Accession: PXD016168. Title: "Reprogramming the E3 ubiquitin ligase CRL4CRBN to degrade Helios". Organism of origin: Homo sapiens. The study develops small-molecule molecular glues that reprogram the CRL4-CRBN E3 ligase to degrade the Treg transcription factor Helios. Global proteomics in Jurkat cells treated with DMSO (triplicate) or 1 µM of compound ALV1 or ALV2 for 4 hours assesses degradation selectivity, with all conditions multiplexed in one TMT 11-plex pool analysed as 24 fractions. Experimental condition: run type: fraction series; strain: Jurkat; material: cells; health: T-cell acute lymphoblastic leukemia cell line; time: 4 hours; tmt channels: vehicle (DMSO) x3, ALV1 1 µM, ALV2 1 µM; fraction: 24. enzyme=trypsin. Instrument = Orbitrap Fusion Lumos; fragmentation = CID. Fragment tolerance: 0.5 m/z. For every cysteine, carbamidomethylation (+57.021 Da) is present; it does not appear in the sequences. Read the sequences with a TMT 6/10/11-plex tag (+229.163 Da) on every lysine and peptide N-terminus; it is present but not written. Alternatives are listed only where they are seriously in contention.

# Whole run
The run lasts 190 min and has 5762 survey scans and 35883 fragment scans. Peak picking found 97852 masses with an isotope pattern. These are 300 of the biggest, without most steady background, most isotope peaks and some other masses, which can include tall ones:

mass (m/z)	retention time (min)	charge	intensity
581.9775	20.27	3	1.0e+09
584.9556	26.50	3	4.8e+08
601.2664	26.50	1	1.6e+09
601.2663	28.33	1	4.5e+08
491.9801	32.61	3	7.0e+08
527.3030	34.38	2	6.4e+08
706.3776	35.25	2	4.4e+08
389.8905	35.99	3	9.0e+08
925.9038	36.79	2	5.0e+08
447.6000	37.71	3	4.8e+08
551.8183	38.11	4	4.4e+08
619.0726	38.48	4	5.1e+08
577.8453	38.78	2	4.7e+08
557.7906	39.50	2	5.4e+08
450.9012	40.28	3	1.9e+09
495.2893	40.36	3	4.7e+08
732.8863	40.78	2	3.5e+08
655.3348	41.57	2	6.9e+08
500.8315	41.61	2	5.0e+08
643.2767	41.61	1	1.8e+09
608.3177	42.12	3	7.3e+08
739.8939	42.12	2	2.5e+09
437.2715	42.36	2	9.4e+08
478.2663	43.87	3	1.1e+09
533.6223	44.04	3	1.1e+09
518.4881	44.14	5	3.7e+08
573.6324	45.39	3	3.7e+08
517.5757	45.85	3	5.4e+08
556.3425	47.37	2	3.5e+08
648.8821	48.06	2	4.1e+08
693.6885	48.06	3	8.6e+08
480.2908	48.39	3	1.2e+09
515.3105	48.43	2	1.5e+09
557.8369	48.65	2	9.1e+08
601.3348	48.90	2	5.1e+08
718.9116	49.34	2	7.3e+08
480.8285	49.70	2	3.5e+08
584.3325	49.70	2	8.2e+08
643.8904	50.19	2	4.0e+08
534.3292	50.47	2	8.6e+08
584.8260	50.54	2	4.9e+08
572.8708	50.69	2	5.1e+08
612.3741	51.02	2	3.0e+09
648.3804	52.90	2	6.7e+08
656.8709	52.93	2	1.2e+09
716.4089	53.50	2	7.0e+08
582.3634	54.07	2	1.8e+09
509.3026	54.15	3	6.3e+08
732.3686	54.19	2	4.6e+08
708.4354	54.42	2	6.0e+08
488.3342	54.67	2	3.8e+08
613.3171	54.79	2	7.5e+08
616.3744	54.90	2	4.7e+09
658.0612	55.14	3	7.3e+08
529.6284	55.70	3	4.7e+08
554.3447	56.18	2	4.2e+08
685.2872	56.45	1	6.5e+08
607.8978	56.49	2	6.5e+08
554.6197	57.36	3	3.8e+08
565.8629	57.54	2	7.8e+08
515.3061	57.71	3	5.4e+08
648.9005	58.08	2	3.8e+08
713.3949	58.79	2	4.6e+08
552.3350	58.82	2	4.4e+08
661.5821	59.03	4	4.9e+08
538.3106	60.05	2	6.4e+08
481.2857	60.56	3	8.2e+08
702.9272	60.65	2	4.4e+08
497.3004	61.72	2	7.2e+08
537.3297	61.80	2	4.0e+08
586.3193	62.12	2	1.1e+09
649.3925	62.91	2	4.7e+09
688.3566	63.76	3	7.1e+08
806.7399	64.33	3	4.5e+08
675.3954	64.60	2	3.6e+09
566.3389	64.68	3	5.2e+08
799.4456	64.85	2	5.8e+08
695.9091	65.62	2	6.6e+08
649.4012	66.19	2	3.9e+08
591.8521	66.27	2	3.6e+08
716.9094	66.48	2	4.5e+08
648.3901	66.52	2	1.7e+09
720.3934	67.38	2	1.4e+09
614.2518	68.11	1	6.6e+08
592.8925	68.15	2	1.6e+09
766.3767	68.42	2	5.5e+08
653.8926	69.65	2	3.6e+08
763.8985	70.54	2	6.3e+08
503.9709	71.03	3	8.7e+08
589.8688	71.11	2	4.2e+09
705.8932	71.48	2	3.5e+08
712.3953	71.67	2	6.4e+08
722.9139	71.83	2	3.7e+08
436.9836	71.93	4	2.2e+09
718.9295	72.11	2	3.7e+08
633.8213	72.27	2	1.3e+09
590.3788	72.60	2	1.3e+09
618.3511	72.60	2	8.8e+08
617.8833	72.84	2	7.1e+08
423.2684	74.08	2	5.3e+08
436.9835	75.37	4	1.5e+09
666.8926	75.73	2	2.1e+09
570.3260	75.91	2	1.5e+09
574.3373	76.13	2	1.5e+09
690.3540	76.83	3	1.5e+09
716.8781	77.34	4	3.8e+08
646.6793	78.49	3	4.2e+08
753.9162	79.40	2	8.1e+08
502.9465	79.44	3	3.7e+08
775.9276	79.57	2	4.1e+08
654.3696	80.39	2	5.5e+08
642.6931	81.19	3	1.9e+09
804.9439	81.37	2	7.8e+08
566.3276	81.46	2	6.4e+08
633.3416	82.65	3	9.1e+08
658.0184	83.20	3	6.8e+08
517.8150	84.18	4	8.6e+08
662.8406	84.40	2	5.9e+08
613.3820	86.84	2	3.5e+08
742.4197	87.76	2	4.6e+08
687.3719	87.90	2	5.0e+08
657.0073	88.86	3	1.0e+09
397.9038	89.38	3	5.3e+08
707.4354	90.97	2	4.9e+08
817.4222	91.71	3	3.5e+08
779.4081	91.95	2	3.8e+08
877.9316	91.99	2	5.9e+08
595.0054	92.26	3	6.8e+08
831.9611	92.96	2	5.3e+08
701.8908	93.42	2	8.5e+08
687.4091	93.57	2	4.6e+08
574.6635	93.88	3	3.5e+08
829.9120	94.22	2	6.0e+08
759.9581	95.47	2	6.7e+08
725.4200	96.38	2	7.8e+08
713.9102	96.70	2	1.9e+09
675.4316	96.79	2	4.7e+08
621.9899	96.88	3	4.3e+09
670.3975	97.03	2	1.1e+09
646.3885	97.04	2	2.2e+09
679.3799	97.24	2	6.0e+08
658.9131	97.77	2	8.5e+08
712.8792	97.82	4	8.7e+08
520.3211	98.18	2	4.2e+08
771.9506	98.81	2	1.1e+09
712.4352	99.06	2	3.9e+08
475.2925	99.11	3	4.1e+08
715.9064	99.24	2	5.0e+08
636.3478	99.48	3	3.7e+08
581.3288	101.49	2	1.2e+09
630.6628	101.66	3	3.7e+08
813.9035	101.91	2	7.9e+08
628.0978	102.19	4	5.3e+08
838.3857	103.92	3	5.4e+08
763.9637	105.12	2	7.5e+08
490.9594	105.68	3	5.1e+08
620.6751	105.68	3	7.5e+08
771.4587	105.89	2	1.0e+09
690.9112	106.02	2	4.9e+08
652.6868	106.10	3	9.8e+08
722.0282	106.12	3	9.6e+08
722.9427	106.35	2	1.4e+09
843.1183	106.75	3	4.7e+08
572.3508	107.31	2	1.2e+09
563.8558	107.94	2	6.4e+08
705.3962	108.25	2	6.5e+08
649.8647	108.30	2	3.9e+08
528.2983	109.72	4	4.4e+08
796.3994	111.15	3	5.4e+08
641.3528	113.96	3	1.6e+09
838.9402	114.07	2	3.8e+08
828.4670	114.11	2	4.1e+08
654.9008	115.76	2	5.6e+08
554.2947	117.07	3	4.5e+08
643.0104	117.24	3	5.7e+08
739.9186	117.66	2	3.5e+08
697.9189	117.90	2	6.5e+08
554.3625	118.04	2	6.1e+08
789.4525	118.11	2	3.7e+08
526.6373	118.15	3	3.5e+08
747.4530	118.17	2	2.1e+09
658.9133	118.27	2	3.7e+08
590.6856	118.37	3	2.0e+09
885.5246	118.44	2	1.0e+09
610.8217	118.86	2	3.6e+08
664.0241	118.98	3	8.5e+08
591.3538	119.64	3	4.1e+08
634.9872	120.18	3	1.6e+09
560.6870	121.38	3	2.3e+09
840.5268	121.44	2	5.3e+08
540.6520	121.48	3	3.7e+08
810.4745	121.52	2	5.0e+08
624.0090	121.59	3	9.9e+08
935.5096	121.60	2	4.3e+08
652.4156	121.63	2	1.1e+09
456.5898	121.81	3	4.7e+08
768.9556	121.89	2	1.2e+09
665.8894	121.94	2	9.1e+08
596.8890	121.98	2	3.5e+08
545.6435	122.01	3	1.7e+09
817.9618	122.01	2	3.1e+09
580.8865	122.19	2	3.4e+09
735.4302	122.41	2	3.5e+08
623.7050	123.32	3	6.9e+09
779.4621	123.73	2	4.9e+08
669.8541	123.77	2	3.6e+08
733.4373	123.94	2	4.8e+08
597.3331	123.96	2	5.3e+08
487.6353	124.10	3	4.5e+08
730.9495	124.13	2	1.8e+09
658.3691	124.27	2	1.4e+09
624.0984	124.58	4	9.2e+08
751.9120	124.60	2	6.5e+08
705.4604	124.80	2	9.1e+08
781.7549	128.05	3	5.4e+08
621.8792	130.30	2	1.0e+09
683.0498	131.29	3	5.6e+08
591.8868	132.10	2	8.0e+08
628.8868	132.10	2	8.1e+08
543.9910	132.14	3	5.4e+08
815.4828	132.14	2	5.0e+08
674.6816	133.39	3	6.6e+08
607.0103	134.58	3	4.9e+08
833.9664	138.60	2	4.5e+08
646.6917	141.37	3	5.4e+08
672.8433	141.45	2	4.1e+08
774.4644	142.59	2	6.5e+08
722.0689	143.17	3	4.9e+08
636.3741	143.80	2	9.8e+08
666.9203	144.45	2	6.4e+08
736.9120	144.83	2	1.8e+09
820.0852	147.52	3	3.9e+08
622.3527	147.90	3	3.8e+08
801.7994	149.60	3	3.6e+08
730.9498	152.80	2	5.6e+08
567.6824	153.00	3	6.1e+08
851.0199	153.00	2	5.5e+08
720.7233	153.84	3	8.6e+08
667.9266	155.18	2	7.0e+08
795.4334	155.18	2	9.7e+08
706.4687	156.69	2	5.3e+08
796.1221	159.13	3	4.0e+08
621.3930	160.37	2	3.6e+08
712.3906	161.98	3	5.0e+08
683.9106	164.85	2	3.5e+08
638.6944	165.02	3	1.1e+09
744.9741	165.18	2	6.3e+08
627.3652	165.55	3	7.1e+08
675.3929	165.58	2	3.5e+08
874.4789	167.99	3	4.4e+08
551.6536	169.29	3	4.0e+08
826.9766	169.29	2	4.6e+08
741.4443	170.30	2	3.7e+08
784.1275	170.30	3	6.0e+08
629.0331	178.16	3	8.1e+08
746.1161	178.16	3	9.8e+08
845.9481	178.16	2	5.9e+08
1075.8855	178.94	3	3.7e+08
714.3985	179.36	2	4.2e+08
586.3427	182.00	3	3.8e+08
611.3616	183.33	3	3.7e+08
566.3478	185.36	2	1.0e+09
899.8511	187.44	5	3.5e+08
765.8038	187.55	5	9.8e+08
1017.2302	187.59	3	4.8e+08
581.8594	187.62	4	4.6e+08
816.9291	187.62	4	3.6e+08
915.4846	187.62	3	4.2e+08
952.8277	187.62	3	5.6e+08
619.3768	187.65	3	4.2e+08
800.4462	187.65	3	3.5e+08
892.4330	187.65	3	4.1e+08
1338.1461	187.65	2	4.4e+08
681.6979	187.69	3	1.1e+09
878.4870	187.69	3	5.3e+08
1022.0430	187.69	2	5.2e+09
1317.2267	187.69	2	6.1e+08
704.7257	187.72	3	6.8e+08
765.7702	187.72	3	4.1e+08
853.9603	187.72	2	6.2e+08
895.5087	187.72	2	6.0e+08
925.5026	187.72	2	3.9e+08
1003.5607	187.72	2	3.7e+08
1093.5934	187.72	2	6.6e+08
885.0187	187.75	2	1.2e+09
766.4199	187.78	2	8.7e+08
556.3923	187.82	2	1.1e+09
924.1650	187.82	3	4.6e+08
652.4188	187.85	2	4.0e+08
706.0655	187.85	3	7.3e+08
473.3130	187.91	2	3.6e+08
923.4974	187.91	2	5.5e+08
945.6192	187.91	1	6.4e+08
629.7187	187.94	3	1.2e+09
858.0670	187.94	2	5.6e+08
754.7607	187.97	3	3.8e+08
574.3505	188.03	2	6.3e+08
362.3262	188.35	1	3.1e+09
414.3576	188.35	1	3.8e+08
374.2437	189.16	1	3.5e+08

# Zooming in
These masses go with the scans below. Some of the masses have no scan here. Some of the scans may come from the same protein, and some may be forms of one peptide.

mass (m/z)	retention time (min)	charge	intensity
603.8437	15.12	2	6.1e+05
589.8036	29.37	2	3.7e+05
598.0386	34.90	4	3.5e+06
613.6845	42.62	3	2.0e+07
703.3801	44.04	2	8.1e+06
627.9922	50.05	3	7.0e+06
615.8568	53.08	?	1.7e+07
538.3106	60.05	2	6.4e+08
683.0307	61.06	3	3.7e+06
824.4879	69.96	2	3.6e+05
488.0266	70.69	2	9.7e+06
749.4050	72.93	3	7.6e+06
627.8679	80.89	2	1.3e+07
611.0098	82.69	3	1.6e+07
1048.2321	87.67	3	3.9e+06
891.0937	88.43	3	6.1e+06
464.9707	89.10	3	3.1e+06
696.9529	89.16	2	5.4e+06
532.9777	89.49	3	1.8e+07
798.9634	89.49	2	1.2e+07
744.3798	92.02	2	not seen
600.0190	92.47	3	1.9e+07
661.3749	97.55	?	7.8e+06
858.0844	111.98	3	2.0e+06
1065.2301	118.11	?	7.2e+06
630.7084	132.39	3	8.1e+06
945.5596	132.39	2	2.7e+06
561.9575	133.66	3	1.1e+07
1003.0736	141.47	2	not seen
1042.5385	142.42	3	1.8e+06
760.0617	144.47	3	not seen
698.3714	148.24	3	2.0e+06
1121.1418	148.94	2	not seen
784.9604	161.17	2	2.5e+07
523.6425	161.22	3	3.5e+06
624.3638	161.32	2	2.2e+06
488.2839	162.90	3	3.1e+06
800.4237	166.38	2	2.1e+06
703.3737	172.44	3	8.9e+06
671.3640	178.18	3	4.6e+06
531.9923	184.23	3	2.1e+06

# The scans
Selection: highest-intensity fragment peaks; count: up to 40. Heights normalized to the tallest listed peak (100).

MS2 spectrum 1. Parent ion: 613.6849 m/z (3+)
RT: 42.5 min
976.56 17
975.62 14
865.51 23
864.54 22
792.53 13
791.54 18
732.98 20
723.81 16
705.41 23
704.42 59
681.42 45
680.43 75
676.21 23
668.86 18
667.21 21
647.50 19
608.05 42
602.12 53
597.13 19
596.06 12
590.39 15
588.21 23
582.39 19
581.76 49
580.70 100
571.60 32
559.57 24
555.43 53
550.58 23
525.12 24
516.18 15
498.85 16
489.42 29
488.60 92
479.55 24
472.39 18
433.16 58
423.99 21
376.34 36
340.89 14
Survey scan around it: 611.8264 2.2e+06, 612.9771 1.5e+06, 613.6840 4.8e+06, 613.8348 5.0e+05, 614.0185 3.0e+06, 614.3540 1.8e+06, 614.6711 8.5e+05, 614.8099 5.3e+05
Assigned peaks: 376.34 [y1 +K], 489.42 [y2 +L], 590.39 [y3 +T], 647.50 [y4 +G], 704.42 [y5 +G], 791.54 [y6 +S], 975.62 [y8 +PS], 488.60 [y8++], 580.70 [y10++ +PS], 680.43 [b4], 340.89 [b4++], 864.54 [b6 +PS], 525.12 [b8++ +PS], 597.13 [b10++ +SG], 559.57 [b9-H2O++], 676.21 [b12++ or y12-NH3++], 608.05 [p-H2O+++], 705.41 [y5 M+1]
Putative peptide: IEHAPSPSSGGTLK
Confidence: confident
From: Cyclin-dependent kinase 13 (CDK13, Q14004)

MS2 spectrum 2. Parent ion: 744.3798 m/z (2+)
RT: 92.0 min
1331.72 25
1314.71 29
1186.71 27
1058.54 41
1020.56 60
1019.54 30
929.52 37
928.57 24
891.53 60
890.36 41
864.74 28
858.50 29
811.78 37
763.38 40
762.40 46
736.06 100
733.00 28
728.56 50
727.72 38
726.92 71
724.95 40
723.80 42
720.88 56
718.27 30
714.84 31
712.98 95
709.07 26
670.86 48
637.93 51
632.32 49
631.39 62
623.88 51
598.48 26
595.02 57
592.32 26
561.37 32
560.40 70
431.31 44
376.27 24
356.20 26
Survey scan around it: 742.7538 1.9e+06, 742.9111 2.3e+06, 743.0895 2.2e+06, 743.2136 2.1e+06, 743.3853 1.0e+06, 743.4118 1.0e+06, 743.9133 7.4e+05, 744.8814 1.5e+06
Assigned peaks: nothing assigned
Putative peptide: unknown

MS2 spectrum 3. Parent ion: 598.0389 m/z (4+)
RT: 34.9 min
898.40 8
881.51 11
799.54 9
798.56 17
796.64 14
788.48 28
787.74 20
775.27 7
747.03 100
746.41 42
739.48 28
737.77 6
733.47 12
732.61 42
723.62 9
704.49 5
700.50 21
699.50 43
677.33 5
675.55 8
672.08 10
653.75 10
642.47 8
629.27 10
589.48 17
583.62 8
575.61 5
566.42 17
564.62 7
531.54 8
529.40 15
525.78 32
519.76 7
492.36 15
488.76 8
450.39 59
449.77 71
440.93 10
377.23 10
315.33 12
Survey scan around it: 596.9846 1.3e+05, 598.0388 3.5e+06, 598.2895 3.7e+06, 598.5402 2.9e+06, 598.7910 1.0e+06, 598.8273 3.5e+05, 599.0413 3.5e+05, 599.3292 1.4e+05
Assigned peaks: 377.23 [y3 +SDR], 492.36 [y4 +D], 629.27 [y5 +H], 898.40 [y8 +GPD], 449.77 [y8++], 675.55 [y12++], 732.61 [y14++ +GG], 488.76 [y14+++], 796.64 [y15++ +Q], 531.54 [y15+++], 564.62 [y16+++ +V], 583.62 [y17+++ +G], 529.40 [b3 +LGE], 642.47 [b4 +L], 699.50 [b5 +G], 798.56 [b6 +V], 589.48 [b10++], 653.75 [b11++ +Q], 746.41 [b13++ +AD], 775.27 [b14++ +G], 315.33 [a1 or y5++], 700.50 [b5 M+1], 799.54 [b6 M+1]
Putative peptide: LGELGVQGGHQADGPDHDSDR
Confidence: confident
From: Microtubule cross-linking factor 1 (MTCL1, Q9Y4B5)

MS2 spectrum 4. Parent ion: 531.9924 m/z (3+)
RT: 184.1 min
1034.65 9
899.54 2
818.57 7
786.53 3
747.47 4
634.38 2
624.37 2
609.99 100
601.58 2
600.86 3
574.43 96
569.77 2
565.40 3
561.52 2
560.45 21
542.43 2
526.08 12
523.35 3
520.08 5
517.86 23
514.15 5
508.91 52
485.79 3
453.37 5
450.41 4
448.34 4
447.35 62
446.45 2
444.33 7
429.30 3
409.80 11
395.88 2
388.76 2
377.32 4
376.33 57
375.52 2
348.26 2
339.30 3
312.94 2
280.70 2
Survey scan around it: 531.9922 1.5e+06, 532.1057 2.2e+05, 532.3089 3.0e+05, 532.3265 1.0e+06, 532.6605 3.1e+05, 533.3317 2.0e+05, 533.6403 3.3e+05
Assigned peaks: 376.33 [y1 +K], 447.35 [y2 +A], 560.45 [y3 +L], 634.38 [b4], 747.47 [b5 +I], 818.57 [b6 +A], 409.80 [b6++], 453.37 [b7++ +S], 1034.65 [b8 +E], 517.86 [b8++], 574.43 [b9++ +L], 609.99 [b10++ +A], 429.30 [y2-H2O], 444.33 [b7-H2O++], 508.91 [b8-H2O++], 565.40 [b9-H2O++], 600.86 [b10-H2O++], 526.08 [p-H2O+++], 377.32 [y1 M+1], 448.34 [y2 M+1], 561.52 [y3 M+1]
Putative peptide: LSGFIASELAK
Confidence: confident
From: Microtubule-actin cross-linking factor 1, isoforms 6/7 (MACF1, O94854)

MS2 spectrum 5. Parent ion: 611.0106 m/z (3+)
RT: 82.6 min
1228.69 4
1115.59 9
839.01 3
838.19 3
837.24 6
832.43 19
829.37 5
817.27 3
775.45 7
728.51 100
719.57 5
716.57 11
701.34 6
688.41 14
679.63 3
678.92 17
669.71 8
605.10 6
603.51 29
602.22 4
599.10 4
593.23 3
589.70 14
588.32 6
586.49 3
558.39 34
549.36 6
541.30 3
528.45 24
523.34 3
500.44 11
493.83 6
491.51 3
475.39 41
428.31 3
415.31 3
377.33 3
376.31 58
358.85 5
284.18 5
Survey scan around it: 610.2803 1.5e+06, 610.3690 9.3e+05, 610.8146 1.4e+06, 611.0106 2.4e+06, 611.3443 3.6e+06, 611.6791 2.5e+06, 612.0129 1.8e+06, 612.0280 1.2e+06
Assigned peaks: 376.31 [y1 +K], 475.39 [y2 +V], 603.51 [y3 +Q], 716.57 [y4 +L], 358.85 [y4++], 415.31 [b2 +NA], 528.45 [b3 +I], 688.41 [b4 +C], 775.45 [b5 +S], 832.43 [b6 +G], 493.83 [b8++ +PG], 1115.59 [b9 +E], 558.39 [b9++], 1228.69 [b10 +L], 678.92 [b11++ +Q], 728.51 [b12++ +V], 586.49 [y3-NH3], 491.51 [y7-H2O++], 549.36 [b9-H2O++], 719.57 [b12-H2O++], 500.44 [y7++ or a3], 605.10 [p-H2O+++], 377.33 [y1 M+1]
Putative peptide: NAICSGPGELQVK
Confidence: confident
From: Microtubule cross-linking factor 1 (MTCL1, Q9Y4B5)

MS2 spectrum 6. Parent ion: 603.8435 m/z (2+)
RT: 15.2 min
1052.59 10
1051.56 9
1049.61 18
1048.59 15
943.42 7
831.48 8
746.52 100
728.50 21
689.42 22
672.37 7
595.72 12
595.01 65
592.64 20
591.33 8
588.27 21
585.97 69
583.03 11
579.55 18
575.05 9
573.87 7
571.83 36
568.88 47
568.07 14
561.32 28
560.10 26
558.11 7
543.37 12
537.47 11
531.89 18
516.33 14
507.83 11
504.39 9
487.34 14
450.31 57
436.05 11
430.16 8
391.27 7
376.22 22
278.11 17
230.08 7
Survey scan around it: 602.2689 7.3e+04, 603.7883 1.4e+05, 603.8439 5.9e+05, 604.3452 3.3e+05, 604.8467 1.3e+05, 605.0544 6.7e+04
Assigned peaks: nothing assigned
Putative peptide: not identified

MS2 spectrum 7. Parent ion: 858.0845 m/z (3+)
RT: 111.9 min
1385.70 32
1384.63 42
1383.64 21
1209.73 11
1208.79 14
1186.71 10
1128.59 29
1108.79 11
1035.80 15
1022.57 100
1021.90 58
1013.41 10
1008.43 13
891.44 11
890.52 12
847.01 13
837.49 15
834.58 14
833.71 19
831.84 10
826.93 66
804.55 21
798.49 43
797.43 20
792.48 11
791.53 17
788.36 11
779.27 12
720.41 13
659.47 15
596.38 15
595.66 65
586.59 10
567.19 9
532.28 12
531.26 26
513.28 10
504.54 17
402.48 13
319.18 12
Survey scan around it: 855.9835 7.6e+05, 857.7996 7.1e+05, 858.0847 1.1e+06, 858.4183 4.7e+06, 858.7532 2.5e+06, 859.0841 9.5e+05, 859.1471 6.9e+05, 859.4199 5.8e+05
Assigned peaks: 319.18 [y2 +HY], 531.26 [y4 +PD], 1035.80 [y6 +FK], 567.19 [y7++ +P], 595.66 [y8++ +G], 1008.43 [y15++], 720.41 [b4], 890.52 [b6 +LG], 1383.64 [b10], 1021.90 [b14++], 513.28 [y4-H2O], 532.28 [y4 M+1]
Putative peptide: QAQYLGMSCDGPFKPDHY
Confidence: confident
From: Adenosylhomocysteinase (AHCY, P23526)

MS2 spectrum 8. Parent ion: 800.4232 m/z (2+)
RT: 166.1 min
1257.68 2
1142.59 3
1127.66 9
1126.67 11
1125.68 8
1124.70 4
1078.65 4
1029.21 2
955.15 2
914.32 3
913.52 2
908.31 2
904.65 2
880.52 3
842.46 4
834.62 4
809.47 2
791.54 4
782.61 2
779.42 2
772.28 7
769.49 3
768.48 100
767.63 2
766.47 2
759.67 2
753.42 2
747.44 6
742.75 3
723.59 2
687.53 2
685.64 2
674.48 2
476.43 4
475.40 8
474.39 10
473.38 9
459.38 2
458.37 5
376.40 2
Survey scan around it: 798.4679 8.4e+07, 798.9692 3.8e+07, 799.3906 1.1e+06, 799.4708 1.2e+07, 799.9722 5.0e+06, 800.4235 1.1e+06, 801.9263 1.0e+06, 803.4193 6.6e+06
Assigned peaks: 766.47 [y6], 1142.59 [y9 +QTF], 458.37 [b2 +LD], 834.62 [b5 +QTF], 1078.65 [b7 +PF], 1124.70 [y9-H2O], 1125.68 [y9-NH3], 791.54 [p-H2O++]
Putative peptide: LDQTFPFSLM(ox)R
Confidence: probable
From: Rhomboid domain-containing protein 2 (RHBDD2, Q6NTF9)

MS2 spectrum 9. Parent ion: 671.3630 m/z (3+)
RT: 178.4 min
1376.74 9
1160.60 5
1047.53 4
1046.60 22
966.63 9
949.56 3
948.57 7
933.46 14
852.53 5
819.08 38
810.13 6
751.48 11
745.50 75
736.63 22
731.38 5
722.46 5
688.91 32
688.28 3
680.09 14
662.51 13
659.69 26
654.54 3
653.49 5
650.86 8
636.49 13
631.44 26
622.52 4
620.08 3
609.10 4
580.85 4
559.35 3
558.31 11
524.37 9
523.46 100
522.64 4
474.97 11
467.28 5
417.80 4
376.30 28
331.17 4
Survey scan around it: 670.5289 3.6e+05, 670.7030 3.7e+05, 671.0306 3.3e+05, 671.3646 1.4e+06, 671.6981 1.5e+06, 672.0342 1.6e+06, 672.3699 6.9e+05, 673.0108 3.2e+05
Assigned peaks: 376.30 [y1 +K], 523.46 [y2 +F], 636.49 [y3 +I], 751.48 [y4 +D], 852.53 [y5 +T], 966.63 [y6 +N], 688.28 [b4], 933.46 [b6 +MN], 467.28 [b6++], 1046.60 [b7 +I], 1160.60 [b8 +N], 580.85 [b8++], 631.44 [b9++ +T], 1376.74 [b10 +D], 688.91 [b10++], 745.50 [b11++ +I], 819.08 [b12++ +F], 948.57 [y6-H2O], 474.97 [y6-H2O++], 622.52 [b9-H2O++], 680.09 [b10-H2O++], 736.63 [b11-H2O++], 810.13 [b12-H2O++], 524.37 [y2 M+1], 1047.53 [b7 M+1]
Putative peptide: SLEEMNINTDIFK
Confidence: confident
From: Isoform 4 of Inhibitor of nuclear factor kappa-B kinase-interacting protein (IKBIP, Q70UQ0-4)

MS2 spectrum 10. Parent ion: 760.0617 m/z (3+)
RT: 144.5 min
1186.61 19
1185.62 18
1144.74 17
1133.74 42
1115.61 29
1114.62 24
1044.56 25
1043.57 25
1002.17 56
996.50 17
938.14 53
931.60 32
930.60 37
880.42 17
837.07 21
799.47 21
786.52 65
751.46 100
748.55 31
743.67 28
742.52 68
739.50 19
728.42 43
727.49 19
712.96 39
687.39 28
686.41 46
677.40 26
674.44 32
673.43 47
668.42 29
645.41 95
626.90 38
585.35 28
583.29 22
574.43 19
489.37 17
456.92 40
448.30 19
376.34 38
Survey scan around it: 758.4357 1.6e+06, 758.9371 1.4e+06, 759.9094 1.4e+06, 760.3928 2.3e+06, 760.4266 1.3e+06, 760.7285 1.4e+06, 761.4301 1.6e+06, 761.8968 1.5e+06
Assigned peaks: 448.30 [y3 +CIR], 585.35 [y4 +H], 686.41 [y5 +T], 799.47 [y6 +I], 1043.57 [y8 +DE], 1114.62 [y9 +A], 1185.62 [y10 +A], 574.43 [b4], 673.43 [b5 +V], 786.52 [b6 +L], 930.60 [b8 +SG], 583.29 [b10++ +YA], 668.42 [y5-H2O]
Putative peptide: GSVTVLSGYAADEITHCIR
Confidence: confident
From: RNA demethylase ALKBH5 (ALKBH5, Q6P6C2)

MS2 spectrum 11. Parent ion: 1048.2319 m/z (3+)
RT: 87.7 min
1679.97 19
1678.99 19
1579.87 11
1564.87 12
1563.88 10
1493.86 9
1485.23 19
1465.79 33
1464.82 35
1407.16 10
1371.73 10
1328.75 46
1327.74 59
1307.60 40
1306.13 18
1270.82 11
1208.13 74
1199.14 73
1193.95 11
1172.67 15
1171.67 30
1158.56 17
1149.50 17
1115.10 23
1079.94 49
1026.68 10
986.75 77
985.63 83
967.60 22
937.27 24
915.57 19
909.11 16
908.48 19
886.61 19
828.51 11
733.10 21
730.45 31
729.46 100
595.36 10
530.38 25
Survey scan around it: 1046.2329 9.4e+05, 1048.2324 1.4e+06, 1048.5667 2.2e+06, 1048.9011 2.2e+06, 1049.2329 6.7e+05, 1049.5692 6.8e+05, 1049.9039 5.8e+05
Assigned peaks: 729.46 [y6], 828.51 [y7 +V], 915.57 [y8 +S], 1171.67 [y10 +QQ], 1270.82 [y11 +V], 1327.74 [y12 +G], 1464.82 [y13 +H], 733.10 [y13++], 1563.88 [y14 +V], 1079.94 [y19++], 1307.60 [y24++], 1407.16 [y27++ +AGA], 530.38 [b4], 886.61 [b8], 985.63 [b9 +V], 1579.87 [b14], 1678.99 [b15 +V], 908.48 [b16++ +H], 937.27 [b17++ +G], 1158.56 [b21++], 1306.13 [b24++ +VPV], 1485.23 [b27++ +TQE], 1026.68 [y9-NH3], 1208.13 [y22++ or b22++], 730.45 [y6 M+1], 1172.67 [y10 M+1], 1328.75 [y12 M+1], 1465.79 [y13 M+1], 1564.87 [y14 M+1], 1679.97 [b15 M+1]
Putative peptide: TAGAPTGTVPQQLQVHGVQQSVPVTQER
Confidence: confident
From: MHC class II regulatory factor RFX1 (RFX1, P22670)

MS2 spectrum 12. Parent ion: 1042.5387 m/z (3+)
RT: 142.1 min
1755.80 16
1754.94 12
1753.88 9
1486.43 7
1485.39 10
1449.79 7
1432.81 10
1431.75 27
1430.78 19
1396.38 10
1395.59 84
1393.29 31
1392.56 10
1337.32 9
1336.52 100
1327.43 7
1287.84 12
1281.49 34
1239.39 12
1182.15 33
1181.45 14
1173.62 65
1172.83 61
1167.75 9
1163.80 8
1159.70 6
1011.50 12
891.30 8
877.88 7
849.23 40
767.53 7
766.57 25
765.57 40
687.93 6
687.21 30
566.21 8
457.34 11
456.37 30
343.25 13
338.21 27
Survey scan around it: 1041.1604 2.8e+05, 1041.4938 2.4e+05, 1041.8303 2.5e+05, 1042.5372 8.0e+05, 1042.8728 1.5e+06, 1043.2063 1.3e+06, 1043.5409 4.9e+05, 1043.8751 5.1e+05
Assigned peaks: 338.21 [y2 +YR], 566.21 [y4 +LD], 1430.78 [y12], 1753.88 [y15 +PPE], 877.88 [y15++], 1181.45 [y20++], 1392.56 [y24++], 343.25 [b1 +I], 456.37 [b2 +L], 765.57 [b5 +PPD], 687.21 [b10++], 1327.43 [y23-NH3++], 457.34 [b2 M+1], 766.57 [b5 M+1]
Putative peptide: ILPPDQRPPEPPEPPPVTEEDLDYR
Confidence: probable
From: Cyclin-dependent kinase 13 (CDK13, Q14004)

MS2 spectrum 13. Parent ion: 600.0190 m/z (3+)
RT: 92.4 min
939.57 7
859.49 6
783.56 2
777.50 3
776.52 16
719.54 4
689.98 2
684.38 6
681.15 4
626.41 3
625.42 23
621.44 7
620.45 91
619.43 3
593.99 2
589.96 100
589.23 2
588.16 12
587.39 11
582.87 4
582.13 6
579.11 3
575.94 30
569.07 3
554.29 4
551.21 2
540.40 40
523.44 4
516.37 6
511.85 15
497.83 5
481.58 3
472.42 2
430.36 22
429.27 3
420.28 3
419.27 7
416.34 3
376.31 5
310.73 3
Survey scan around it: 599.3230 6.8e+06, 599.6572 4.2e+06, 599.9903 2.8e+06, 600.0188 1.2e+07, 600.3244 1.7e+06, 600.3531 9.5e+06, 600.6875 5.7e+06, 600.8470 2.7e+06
Assigned peaks: 376.31 [y1 +K], 523.44 [y2 +F], 620.45 [y3 +P], 310.73 [y3++], 719.54 [y4 +V], 776.52 [y5 +G], 939.57 [y6 +Y], 587.39 [y8++ +PH], 429.27 [b2 +AQ], 625.42 [b4 +PV], 859.49 [b6 +PH], 430.36 [b6++], 511.85 [b7++ +Y], 540.40 [b8++ +G], 589.96 [b9++ +V], 621.44 [y3 M+1], 626.41 [b4 M+1], 777.50 [y5 M+1]
Putative peptide: AQPVPHYGVPFK
Confidence: confident
From: Targeting protein for Xklp2 (TPX2, Q9ULW0)

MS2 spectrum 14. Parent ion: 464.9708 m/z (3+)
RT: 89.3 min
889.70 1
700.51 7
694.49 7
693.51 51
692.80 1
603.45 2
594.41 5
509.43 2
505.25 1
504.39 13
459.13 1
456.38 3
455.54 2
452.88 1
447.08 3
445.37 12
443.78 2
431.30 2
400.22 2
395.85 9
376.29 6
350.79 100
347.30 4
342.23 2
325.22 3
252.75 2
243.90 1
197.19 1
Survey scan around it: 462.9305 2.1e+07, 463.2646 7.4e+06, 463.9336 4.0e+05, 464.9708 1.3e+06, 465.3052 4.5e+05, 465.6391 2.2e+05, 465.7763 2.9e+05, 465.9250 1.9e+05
Assigned peaks: 376.29 [y1 +K], 504.39 [y2 +Q], 603.45 [y3 +V], 700.51 [y4 +P], 350.79 [y4++], 594.41 [b4], 693.51 [b5 +V], 347.30 [b5++], 395.85 [b6++ +P], 889.70 [b7 +V], 445.37 [b7++], 509.43 [b8++ +Q], 505.25 [y2 M+1], 694.49 [b5 M+1]
Putative peptide: PVPAVPVQK
Confidence: confident
From: Kinesin-like protein KIFC1 (KIFC1, Q9BW19)

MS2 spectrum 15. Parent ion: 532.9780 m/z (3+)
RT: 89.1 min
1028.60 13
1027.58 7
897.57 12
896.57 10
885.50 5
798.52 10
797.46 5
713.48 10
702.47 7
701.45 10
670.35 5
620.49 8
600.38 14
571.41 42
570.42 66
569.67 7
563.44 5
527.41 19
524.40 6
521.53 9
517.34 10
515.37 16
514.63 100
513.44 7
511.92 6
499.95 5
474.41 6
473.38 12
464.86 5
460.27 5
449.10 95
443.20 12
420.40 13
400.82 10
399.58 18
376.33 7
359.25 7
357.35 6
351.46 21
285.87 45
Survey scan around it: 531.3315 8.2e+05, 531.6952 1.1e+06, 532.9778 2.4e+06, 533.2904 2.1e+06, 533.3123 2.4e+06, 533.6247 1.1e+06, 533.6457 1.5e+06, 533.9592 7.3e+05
Assigned peaks: 376.33 [y1 +K], 473.38 [y2 +P], 570.42 [y3 +P], 701.45 [y4 +M], 351.46 [y4++], 359.25 [b1 +E], 797.46 [b5], 399.58 [b5++], 896.57 [b6 +V], 449.10 [b6++], 285.87 [y3++ or b3++], 514.63 [y7++ or b7++], 527.41 [p-H2O+++]
Putative peptide: ENPNLVMPPK
Confidence: confident
From: Protein flightless-1 homolog (FLII, Q13045)

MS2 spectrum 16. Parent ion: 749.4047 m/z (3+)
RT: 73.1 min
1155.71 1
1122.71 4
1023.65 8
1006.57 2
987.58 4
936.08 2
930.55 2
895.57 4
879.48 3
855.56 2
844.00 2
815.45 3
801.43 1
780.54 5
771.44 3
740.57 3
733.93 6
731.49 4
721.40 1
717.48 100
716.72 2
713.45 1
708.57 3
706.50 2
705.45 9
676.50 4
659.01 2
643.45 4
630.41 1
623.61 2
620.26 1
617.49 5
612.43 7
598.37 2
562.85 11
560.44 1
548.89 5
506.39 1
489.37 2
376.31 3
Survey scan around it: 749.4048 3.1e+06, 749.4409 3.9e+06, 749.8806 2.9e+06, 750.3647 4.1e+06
Assigned peaks: 376.31 [y1 +K], 489.37 [y2 +L], 617.49 [y4 +GA], 780.54 [y5 +Y], 895.57 [y6 +D], 1023.65 [y7 +Q], 1122.71 [y8 +V], 659.01 [y10++ +GH], 771.44 [y13++ +PGA], 855.56 [y15++ +PA], 705.45 [b5], 930.55 [b8 +PGA], 987.58 [b9 +G], 562.85 [b10++ +H], 612.43 [b11++ +V], 676.50 [b12++ +Q], 733.93 [b13++ +D], 815.45 [b14++ +Y], 879.48 [b16++ +GA], 706.50 [b5 M+1]
Putative peptide: SYGPAPGAGHVQDYGALK
Confidence: confident
From: Isoform 2 of Aminoacyl tRNA synthase complex-interacting multifunctional protein 2 (AIMP2, Q13155-2)

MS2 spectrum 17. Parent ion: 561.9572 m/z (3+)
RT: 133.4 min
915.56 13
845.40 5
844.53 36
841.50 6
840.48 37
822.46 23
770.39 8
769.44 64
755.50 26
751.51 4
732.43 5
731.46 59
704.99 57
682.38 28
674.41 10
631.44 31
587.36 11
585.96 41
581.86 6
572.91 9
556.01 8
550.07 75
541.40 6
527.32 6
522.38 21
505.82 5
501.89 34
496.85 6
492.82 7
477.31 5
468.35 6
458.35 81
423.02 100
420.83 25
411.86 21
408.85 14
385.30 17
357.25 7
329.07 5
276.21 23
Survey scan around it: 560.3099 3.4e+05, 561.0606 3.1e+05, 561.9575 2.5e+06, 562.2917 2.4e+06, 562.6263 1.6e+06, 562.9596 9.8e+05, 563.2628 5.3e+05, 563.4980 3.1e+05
Assigned peaks: 276.21 [y2 +TR], 522.38 [y4 +VF], 682.38 [y5 +C], 769.44 [y6 +S], 385.30 [y6++], 840.48 [y7 +A], 420.83 [y7++], 477.31 [y8++ +I], 505.82 [y9++ +G], 587.36 [b3 +EDI], 674.41 [b4 +S], 731.46 [b5 +G], 844.53 [b6 +I], 423.02 [b6++], 915.56 [b7 +A], 458.35 [b7++], 501.89 [b8++ +S], 581.86 [b9++ +C], 631.44 [b10++ +V], 704.99 [b11++ +F], 755.50 [b12++ +T], 751.51 [y6-H2O], 822.46 [y7-H2O], 411.86 [y7-H2O++], 468.35 [y8-H2O++], 496.85 [y9-H2O++], 492.82 [b8-H2O++], 572.91 [b9-H2O++], 556.01 [p-H2O+++], 732.43 [b5 M+1], 770.39 [y6 M+1], 841.50 [y7 M+1], 845.40 [b6 M+1]
Putative peptide: EDISGIASCVFTR
Confidence: confident
From: Lethal(2) giant larvae protein homolog 1 (LLGL1, Q15334)

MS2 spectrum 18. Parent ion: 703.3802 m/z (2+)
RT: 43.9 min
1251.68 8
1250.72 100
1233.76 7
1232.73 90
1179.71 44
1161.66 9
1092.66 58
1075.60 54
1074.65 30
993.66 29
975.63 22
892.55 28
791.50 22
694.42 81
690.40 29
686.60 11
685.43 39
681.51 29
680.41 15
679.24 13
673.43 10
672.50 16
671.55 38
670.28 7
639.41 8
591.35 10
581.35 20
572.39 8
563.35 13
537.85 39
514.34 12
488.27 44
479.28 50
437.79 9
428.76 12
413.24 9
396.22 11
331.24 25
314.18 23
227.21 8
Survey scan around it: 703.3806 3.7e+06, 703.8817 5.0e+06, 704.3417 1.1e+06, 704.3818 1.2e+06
Assigned peaks: 227.21 [y2 +AH], 314.18 [y3 +S], 413.24 [y4 +V], 514.34 [y5 +T], 1075.60 [y10], 331.24 [b1 +T], 591.35 [b3 +PY], 690.40 [b4 +V], 791.50 [b5 +T], 892.55 [b6 +T], 993.66 [b7 +T], 1092.66 [b8 +V], 1179.71 [b9 +S], 1250.72 [b10 +A], 396.22 [y4-NH3], 975.63 [b7-H2O], 1074.65 [b8-H2O], 1161.66 [b9-H2O], 1232.73 [b10-H2O], 563.35 [a3], 694.42 [p-H2O++], 1233.76 [b10-H2O M+1], 1251.68 [b10 M+1]
Putative peptide: TPYVTTTVSAH
Confidence: confident
From: Gamma-tubulin complex component 2 (TUBGCP2, Q9BSJ2)

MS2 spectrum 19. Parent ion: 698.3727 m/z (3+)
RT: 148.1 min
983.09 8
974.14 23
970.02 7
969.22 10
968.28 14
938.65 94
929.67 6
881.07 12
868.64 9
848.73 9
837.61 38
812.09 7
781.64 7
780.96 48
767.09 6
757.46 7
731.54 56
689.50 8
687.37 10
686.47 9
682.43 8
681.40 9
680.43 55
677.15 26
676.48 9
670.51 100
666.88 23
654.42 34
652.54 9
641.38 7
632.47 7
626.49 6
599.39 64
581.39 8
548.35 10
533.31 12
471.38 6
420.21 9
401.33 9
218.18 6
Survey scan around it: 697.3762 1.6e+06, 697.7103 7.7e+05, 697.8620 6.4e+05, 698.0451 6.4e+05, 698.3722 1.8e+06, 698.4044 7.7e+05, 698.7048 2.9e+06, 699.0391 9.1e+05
Assigned peaks: nothing assigned
Putative peptide: no confident match

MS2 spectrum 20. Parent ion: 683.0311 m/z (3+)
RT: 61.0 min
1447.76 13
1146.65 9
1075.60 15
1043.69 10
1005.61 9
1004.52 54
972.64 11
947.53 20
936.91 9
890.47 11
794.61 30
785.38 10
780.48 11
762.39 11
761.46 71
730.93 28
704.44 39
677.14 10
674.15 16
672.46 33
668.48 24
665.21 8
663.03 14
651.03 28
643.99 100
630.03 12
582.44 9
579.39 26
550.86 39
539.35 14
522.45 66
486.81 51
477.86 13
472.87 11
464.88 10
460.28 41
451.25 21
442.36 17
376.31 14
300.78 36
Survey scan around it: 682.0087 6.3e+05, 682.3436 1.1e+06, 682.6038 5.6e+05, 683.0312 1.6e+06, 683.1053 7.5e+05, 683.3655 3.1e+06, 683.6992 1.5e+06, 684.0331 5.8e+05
Assigned peaks: 460.28 [y4], 704.44 [y6 +PF], 761.46 [y7 +G], 890.47 [y8 +E], 947.53 [y9 +G], 1004.52 [y10 +G], 1075.60 [y11 +A], 1146.65 [y12 +A], 1447.76 [y15 +SIT], 300.78 [b3++ +RVD], 451.25 [b6++ +SIT], 972.64 [b7 +A], 486.81 [b7++], 1043.69 [b8 +A], 522.45 [b8++], 550.86 [b9++ +G], 579.39 [b10++ +G], 643.99 [b11++ +E], 672.46 [b12++ +G], 794.61 [b14++ +PF], 936.91 [b17++ +PTS], 582.44 [b3-H2O], 785.38 [b14-H2O++], 442.36 [y4-H2O or b6-H2O++], 677.14 [p-H2O+++], 762.39 [y7 M+1], 1005.61 [y10 M+1]
Putative peptide: RVDSITAAGGEGPFPTSR
Confidence: confident
From: Microtubule cross-linking factor 1 (MTCL1, Q9Y4B5)

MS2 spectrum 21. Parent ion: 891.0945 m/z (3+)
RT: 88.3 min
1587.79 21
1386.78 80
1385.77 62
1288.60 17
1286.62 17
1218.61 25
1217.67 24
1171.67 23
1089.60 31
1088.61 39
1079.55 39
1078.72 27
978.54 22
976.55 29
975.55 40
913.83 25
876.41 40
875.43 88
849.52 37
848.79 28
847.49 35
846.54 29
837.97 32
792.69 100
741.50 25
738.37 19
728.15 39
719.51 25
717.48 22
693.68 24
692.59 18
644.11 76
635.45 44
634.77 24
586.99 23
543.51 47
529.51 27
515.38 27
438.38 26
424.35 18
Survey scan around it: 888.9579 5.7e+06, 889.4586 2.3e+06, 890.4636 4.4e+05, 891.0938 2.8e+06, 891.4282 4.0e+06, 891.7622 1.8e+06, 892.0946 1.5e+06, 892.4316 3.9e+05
Assigned peaks: 515.38 [y5], 717.48 [y7 +SD], 846.54 [y8 +E], 975.55 [y9 +E], 1088.61 [y10 +L], 1217.67 [y11 +E], 1288.60 [y12 +A], 1385.77 [y13 +P], 693.68 [y13++], 738.37 [b4], 875.43 [b5 +H], 438.38 [b5++], 543.51 [b7++ +PL], 586.99 [b8++ +S], 1286.62 [b9 +N], 644.11 [b9++], 692.59 [b10++ +P], 728.15 [b11++ +A], 792.69 [b12++ +E], 848.79 [b13++ +L], 913.83 [b14++ +E], 741.50 [y14-H2O++], 876.41 [b5 M+1], 976.55 [y9 M+1], 1089.60 [y10 M+1]
Putative peptide: TCCSHPLSNPAELEESDALGVR
Confidence: confident
From: Isopentenyl-diphosphate Delta-isomerase 1 (IDI1, Q13907)

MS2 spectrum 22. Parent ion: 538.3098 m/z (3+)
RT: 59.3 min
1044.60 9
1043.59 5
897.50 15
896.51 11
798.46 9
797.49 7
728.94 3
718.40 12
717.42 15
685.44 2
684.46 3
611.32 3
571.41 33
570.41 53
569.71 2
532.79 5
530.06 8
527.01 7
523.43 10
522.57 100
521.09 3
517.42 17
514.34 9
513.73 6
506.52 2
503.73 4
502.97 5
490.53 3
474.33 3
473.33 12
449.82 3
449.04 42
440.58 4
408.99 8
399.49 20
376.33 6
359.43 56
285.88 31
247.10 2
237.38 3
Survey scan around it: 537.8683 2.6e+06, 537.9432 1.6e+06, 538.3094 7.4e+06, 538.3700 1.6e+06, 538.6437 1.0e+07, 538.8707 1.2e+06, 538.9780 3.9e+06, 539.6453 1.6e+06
Against scan 15, this peptide measures about 16.00 Da heavier. The peaks in common include scan 15's b5, b5++, b6, b6++ and y1. Shifted by that mass: that scan's y4 to 717.42.
Assigned peaks: 376.33 [y1 +K], 717.42 [y4 +M(ox)PP], 408.99 [y5++ +V], 684.46 [b4], 797.49 [b5 +L], 399.49 [b5++], 896.51 [b6 +V], 449.04 [b6++], 285.88 [y3++ or b3++], 359.43 [y4++ or b1], 473.33 [y2 or b2], 522.57 [y7++ or b7++], 570.41 [y3 or b3]
Putative peptide: ENPNLVM(ox)PPK
Confidence: confident
From: Protein flightless-1 homolog (FLII, Q13045)

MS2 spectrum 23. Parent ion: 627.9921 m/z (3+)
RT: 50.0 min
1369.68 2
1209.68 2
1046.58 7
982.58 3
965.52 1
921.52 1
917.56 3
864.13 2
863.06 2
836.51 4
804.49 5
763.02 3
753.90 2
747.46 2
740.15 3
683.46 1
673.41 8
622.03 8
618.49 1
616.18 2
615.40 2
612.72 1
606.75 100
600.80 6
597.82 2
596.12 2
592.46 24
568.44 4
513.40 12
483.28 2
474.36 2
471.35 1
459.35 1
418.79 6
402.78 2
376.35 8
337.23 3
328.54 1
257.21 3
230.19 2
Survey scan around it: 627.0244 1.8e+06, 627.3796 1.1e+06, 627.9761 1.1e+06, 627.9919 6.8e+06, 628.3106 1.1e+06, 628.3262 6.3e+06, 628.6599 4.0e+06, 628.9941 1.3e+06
Assigned peaks: 376.35 [y1 +K], 513.40 [y2 +H], 257.21 [y2++], 673.41 [y3 +C], 337.23 [y3++], 836.51 [y4 +Y], 418.79 [y4++], 965.52 [y5 +E], 483.28 [y5++], 568.44 [y7++ +GL], 763.02 [y10++ +LM(ox)E], 471.35 [b2 +QL], 747.46 [b4 +M(ox)E], 804.49 [b5 +G], 402.78 [b5++], 917.56 [b6 +L], 1046.58 [b7 +E], 1209.68 [b8 +Y], 1369.68 [b9 +C], 474.36 [y5-H2O++], 622.03 [p-H2O+++]
Putative peptide: QLM(ox)EGLEYCHK
Confidence: confident
From: Cyclin-dependent kinase 12 (CDK12, Q9NYV4)

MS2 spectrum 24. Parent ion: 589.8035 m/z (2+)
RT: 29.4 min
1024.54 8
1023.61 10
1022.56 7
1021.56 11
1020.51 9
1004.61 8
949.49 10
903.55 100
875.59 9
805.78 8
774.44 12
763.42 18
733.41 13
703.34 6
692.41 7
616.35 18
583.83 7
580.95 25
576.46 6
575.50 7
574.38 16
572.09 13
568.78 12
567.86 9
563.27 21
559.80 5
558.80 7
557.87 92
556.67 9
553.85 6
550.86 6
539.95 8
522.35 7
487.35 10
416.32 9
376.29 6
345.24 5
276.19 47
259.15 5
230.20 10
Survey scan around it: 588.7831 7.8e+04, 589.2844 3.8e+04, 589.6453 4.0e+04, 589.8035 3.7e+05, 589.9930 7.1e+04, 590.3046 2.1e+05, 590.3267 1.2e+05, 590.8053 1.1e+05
Assigned peaks: 276.19 [y2 +TR], 563.27 [y5 +SAE], 692.41 [y6 +E], 763.42 [y7 +A], 416.32 [b1 +W], 487.35 [b2 +A], 616.35 [b3 +E], 703.34 [b4 +S], 774.44 [b5 +A], 903.55 [b6 +E], 1004.61 [b7 +T], 259.15 [y2-NH3], 580.95 [p-H2O++]
Putative peptide: WAESAETR
Confidence: confident
From: tRNA wybutosine-synthesizing protein 2 homolog (TRMT12, Q53H54)

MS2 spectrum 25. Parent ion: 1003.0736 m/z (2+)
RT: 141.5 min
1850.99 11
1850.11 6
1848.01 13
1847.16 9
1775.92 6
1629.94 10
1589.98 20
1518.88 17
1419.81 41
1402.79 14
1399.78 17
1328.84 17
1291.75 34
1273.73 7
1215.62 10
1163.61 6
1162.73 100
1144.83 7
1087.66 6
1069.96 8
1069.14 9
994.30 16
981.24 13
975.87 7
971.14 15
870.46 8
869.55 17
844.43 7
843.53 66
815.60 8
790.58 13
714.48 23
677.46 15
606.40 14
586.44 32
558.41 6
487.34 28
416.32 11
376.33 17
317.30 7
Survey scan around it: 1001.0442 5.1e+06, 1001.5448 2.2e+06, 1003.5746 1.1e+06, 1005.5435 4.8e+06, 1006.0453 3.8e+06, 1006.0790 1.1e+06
Assigned peaks: 376.33 [y1 +K], 606.40 [y3 +TE], 677.46 [y4 +A], 790.58 [y5 +L], 1162.73 [y8 +PFQ], 1291.75 [y9 +E], 1419.81 [y10 +Q], 1518.88 [y11 +V], 487.34 [b3 +GSL], 586.44 [b4 +V], 714.48 [b5 +Q], 843.53 [b6 +E], 1087.66 [b8 +PF], 1215.62 [b9 +Q], 1328.84 [b10 +L], 1399.78 [b11 +A], 1629.94 [b13 +TE], 1144.83 [y8-H2O], 1273.73 [y9-H2O], 1402.79 [y10-NH3], 558.41 [a4], 815.60 [a6], 994.30 [p-H2O++], 844.43 [b6 M+1], 1163.61 [y8 M+1]
Putative peptide: GSLVQEPFQLATEK
Confidence: confident
From: Targeting protein for Xklp2 (TPX2, Q9ULW0)

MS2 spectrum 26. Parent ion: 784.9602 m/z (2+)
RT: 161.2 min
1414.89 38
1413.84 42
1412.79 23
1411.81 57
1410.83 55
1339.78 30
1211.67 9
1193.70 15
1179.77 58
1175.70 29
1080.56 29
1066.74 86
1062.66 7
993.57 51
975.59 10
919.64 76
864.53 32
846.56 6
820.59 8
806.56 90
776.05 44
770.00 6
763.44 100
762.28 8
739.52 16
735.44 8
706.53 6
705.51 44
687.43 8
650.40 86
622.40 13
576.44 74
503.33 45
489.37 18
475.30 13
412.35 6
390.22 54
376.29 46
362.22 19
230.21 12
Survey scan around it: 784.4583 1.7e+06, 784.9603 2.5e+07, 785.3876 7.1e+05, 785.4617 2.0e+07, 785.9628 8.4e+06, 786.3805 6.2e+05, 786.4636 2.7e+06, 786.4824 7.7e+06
Assigned peaks: 376.29 [y1 +K], 489.37 [y2 +L], 576.44 [y3 +S], 705.51 [y4 +E], 806.56 [y5 +T], 919.64 [y6 +L], 1066.74 [y7 +F], 1179.77 [y8 +L], 390.22 [b1 +C], 503.33 [b2 +L], 650.40 [b3 +F], 763.44 [b4 +L], 864.53 [b5 +T], 993.57 [b6 +E], 1080.56 [b7 +S], 1193.70 [b8 +L], 687.43 [y4-H2O], 846.56 [b5-H2O], 975.59 [b6-H2O], 1062.66 [b7-H2O], 1175.70 [b8-H2O], 362.22 [a1], 475.30 [a2], 622.40 [a3], 735.44 [a4], 776.05 [p-H2O++], 706.53 [y4 M+1]
Putative peptide: CLFLTESLK
Confidence: confident
From: Zinc finger protein RFP (TRIM27, P14373)

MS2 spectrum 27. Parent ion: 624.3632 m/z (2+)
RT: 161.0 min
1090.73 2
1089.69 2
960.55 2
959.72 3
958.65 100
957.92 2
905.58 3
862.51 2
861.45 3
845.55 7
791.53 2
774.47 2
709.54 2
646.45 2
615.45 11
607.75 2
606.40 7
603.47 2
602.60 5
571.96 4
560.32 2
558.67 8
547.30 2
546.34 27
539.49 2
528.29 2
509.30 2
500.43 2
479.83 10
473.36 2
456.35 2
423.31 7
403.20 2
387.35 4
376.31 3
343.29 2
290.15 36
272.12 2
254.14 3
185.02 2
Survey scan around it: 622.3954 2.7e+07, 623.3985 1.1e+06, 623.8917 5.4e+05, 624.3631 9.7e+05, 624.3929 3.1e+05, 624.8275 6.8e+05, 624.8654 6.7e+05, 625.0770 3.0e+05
Assigned peaks: 290.15 [y3 +PSS], 403.20 [y4 +L], 646.45 [b4], 774.47 [b5 +Q], 845.55 [b6 +A], 958.65 [b7 +L], 272.12 [y3-H2O], 615.45 [p-H2O++], 959.72 [b7 M+1]
Putative peptide: GLFVQALPSS
Confidence: confident
From: MHC class II regulatory factor RFX1 (RFX1, P22670)

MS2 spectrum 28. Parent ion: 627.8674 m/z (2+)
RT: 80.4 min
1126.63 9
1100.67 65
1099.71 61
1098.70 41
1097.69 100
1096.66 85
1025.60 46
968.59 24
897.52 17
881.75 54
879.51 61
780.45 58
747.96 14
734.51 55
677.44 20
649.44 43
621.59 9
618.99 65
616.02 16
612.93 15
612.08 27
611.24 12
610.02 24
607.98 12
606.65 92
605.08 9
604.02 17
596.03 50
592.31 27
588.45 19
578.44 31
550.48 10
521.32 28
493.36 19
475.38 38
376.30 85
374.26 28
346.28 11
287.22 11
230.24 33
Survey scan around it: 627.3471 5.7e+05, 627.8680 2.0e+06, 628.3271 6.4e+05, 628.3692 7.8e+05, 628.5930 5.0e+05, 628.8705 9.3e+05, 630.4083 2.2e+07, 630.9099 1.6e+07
Assigned peaks: 376.30 [y1 +K], 475.38 [y2 +V], 677.44 [y4 +AM], 734.51 [y5 +G], 881.75 [y6 +F], 968.59 [y7 +S], 287.22 [b1 +G], 374.26 [b2 +S], 521.32 [b3 +F], 578.44 [b4 +G], 649.44 [b5 +A], 780.45 [b6 +M], 879.51 [b7 +V], 588.45 [y3-H2O], 346.28 [a2], 493.36 [a3], 618.99 [p-H2O++]
Putative peptide: GSFGAMVK
Confidence: confident
From: a variant or close relative of Epidermal growth factor receptor substrate 15-like 1 (EPS15L1, Q9UBC2)

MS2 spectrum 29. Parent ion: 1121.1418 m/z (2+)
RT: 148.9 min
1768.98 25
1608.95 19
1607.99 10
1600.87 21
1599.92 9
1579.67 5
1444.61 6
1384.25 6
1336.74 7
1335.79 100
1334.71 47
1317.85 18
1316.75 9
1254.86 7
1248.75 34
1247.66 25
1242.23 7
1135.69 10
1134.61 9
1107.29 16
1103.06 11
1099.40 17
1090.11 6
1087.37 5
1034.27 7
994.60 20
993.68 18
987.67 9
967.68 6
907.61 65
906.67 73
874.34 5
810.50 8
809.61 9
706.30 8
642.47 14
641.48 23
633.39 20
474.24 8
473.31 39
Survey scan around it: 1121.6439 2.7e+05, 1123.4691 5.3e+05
Assigned peaks: 473.31 [y2 +PK], 641.48 [y4 +PA], 809.61 [y6 +PA], 906.67 [y7 +P], 993.68 [y8 +S], 1607.99 [y14], 633.39 [b4], 874.34 [b7 +PGS], 987.67 [b8 +L], 1134.61 [b9 +F], 1247.66 [b10 +L], 1334.71 [b11 +S], 1599.92 [b14 +PPA], 1316.75 [b11-H2O], 1317.85 [b11-NH3], 474.24 [y2 M+1]
Putative peptide: QSSTPGSLFLSPPAPAPK selected as M+1
Confidence: confident
From: Serine/threonine-protein kinase WNK1 (WNK1, Q9H4A3)

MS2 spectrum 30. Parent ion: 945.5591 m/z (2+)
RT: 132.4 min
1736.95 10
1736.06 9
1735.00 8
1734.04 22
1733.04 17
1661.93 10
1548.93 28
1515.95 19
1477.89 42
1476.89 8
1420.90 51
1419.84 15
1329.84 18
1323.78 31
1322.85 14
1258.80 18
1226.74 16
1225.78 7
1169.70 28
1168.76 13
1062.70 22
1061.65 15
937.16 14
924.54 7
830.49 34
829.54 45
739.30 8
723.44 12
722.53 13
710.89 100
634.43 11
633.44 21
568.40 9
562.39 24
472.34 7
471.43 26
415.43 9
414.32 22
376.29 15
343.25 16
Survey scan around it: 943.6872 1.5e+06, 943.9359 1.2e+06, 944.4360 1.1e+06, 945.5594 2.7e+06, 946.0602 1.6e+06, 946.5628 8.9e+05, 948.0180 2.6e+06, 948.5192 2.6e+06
Assigned peaks: 376.29 [y1 +K], 562.39 [y3 +GE], 633.44 [y4 +A], 829.54 [y6 +PV], 1168.76 [y9 +PEL], 1225.78 [y10 +G], 1322.85 [y11 +P], 1419.84 [y12 +P], 710.89 [y12++], 1476.89 [y13 +G], 739.30 [y13++], 343.25 [b1 +L], 414.32 [b2 +A], 471.43 [b3 +G], 568.40 [b4 +P], 722.53 [b6 +PG], 1061.65 [b9 +PEL], 924.54 [y7-H2O], 472.34 [b3 M+1], 634.43 [y4 M+1]
Putative peptide: LAGPPGPELPVAGEK
Confidence: confident
From: FYVE and coiled-coil domain-containing protein 1 (FYCO1, Q9BQS8)

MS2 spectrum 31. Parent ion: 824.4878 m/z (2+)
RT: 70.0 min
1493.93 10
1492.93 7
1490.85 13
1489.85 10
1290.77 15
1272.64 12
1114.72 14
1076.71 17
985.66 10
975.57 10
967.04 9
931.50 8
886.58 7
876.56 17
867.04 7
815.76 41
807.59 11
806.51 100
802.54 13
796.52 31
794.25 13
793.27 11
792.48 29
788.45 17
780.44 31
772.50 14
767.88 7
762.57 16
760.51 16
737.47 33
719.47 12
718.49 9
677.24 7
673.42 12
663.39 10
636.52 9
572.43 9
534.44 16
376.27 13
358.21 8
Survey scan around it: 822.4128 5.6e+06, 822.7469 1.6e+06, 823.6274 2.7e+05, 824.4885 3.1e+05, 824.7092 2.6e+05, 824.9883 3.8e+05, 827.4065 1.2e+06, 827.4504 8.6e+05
Assigned peaks: 376.27 [y1 +K], 534.44 [y3 +GT], 663.39 [y4 +E], 762.57 [y5 +V], 876.56 [y6 +N], 975.57 [y7 +V], 1076.71 [y8 +T], 1290.77 [y10 +TL], 358.21 [b1 +Q], 572.43 [b3 +TL], 673.42 [b4 +T], 772.50 [b5 +V], 886.58 [b6 +N], 985.66 [b7 +V], 1114.72 [b8 +E], 1272.64 [b10 +GT], 815.76 [p-H2O++]
Putative peptide: QTLTVNVEGTK
Confidence: confident
From: Nucleoporin p54 (NUP54, Q7Z3B4)

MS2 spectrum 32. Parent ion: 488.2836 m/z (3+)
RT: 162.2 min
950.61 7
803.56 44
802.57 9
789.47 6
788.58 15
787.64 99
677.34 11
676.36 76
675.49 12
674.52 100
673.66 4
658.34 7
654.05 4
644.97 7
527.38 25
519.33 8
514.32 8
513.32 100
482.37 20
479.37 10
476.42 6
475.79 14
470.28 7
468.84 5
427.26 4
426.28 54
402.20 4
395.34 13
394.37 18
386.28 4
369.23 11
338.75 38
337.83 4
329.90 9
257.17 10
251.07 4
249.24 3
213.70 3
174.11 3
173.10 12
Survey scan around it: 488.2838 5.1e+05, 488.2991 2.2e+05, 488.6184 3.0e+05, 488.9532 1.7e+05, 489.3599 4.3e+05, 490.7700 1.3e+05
Assigned peaks: 369.23 [y3 +GHR], 426.28 [y4 +G], 213.70 [y4++], 513.32 [y5 +S], 257.17 [y5++], 676.36 [y6 +Y], 338.75 [y6++], 468.84 [y8++ +FL], 527.38 [b3 +LLA], 674.52 [b4 +F], 787.64 [b5 +L], 394.37 [b5++], 950.61 [b6 +Y], 475.79 [b6++], 519.33 [b7++ +S], 644.97 [b10++ +GGH], 658.34 [y6-H2O], 329.90 [y6-H2O++], 482.37 [p-H2O+++], 427.26 [y4 M+1], 514.32 [y5 M+1], 675.49 [b4 M+1], 677.34 [y6 M+1], 788.58 [b5 M+1]
Putative peptide: LLAFLYSGGHR
Confidence: confident
From: Chromodomain-helicase-DNA-binding protein 1-like (CHD1L, Q86WJ1)

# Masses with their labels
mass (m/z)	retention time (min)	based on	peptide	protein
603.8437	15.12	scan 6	unassigned	-
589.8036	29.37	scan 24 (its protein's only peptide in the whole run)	WAESAETR	TRMT12 (rests on one peptide)
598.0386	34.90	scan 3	LGELGVQGGHQADGPDHDSDR	MTCL1
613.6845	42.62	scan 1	IEHAPSPSSGGTLK	CDK13
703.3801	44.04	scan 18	TPYVTTTVSAH	TUBGCP2
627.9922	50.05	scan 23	QLM(ox)EGLEYCHK	CDK12
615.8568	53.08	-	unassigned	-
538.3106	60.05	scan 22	ENPNLVM(ox)PPK	FLII
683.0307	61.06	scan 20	RVDSITAAGGEGPFPTSR	MTCL1
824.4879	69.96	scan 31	QTLTVNVEGTK	NUP54
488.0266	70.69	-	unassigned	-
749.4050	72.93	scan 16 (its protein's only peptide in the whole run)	SYGPAPGAGHVQDYGALK	AIMP2 (rests on one peptide)
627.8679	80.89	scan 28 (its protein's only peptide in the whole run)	GSFGAMVK	a variant or close relative of EPS15L1 (rests on one peptide)
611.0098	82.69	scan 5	NAICSGPGELQVK	MTCL1
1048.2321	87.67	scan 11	TAGAPTGTVPQQLQVHGVQQSVPVTQER	RFX1
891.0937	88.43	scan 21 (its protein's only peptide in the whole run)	TCCSHPLSNPAELEESDALGVR	IDI1 (rests on one peptide)
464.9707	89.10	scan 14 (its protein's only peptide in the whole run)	PVPAVPVQK	KIFC1 (rests on one peptide)
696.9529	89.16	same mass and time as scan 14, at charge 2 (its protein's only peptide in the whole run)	PVPAVPVQK	KIFC1 (rests on one peptide)
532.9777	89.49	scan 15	ENPNLVMPPK	FLII
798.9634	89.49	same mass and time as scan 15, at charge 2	ENPNLVMPPK	FLII
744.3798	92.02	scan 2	unassigned	-
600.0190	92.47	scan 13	AQPVPHYGVPFK	TPX2
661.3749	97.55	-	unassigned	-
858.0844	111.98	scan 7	QAQYLGMSCDGPFKPDHY	AHCY
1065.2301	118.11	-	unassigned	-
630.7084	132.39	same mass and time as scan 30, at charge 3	LAGPPGPELPVAGEK	FYCO1
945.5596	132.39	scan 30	LAGPPGPELPVAGEK	FYCO1
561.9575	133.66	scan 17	EDISGIASCVFTR	LLGL1
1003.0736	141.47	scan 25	GSLVQEPFQLATEK	TPX2
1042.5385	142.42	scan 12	ILPPDQRPPEPPEPPPVTEEDLDYR	CDK13
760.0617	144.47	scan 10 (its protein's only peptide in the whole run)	GSVTVLSGYAADEITHCIR	ALKBH5 (rests on one peptide)
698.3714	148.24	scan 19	unassigned	-
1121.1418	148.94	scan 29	QSSTPGSLFLSPPAPAPK selected as M+1	WNK1
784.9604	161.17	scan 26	CLFLTESLK	TRIM27
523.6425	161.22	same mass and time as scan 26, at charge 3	CLFLTESLK	TRIM27
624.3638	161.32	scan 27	GLFVQALPSS	RFX1
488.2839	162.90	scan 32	LLAFLYSGGHR	CHD1L
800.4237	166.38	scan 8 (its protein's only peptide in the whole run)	LDQTFPFSLM(ox)R	RHBDD2 (rests on one peptide)
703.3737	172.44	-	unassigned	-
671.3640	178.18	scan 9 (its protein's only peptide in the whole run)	SLEEMNINTDIFK	IKBIP (rests on one peptide)
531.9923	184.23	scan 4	LSGFIASELAK	MACF1

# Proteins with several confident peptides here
- Scans 1 and 12: 2 peptides of Cyclin-dependent kinase 13 (CDK13, Q14004). These scans cover residues 520-533 and 1254-1278 of its 1512 residues.
- Scans 3, 5 and 20: 3 peptides of Microtubule cross-linking factor 1 (MTCL1, Q9Y4B5). These scans cover residues 1076-1096, 1520-1537 and 1612-1624 of its 1905 residues.
- Scans 11 and 27: 2 peptides of MHC class II regulatory factor RFX1 (RFX1, P22670). These scans cover residues 220-247 and 970-979 of its 979 residues.
- Scans 13 and 25: 2 peptides of Targeting protein for Xklp2 (TPX2, Q9ULW0). These scans cover residues 513-524 and 653-666 of its 747 residues.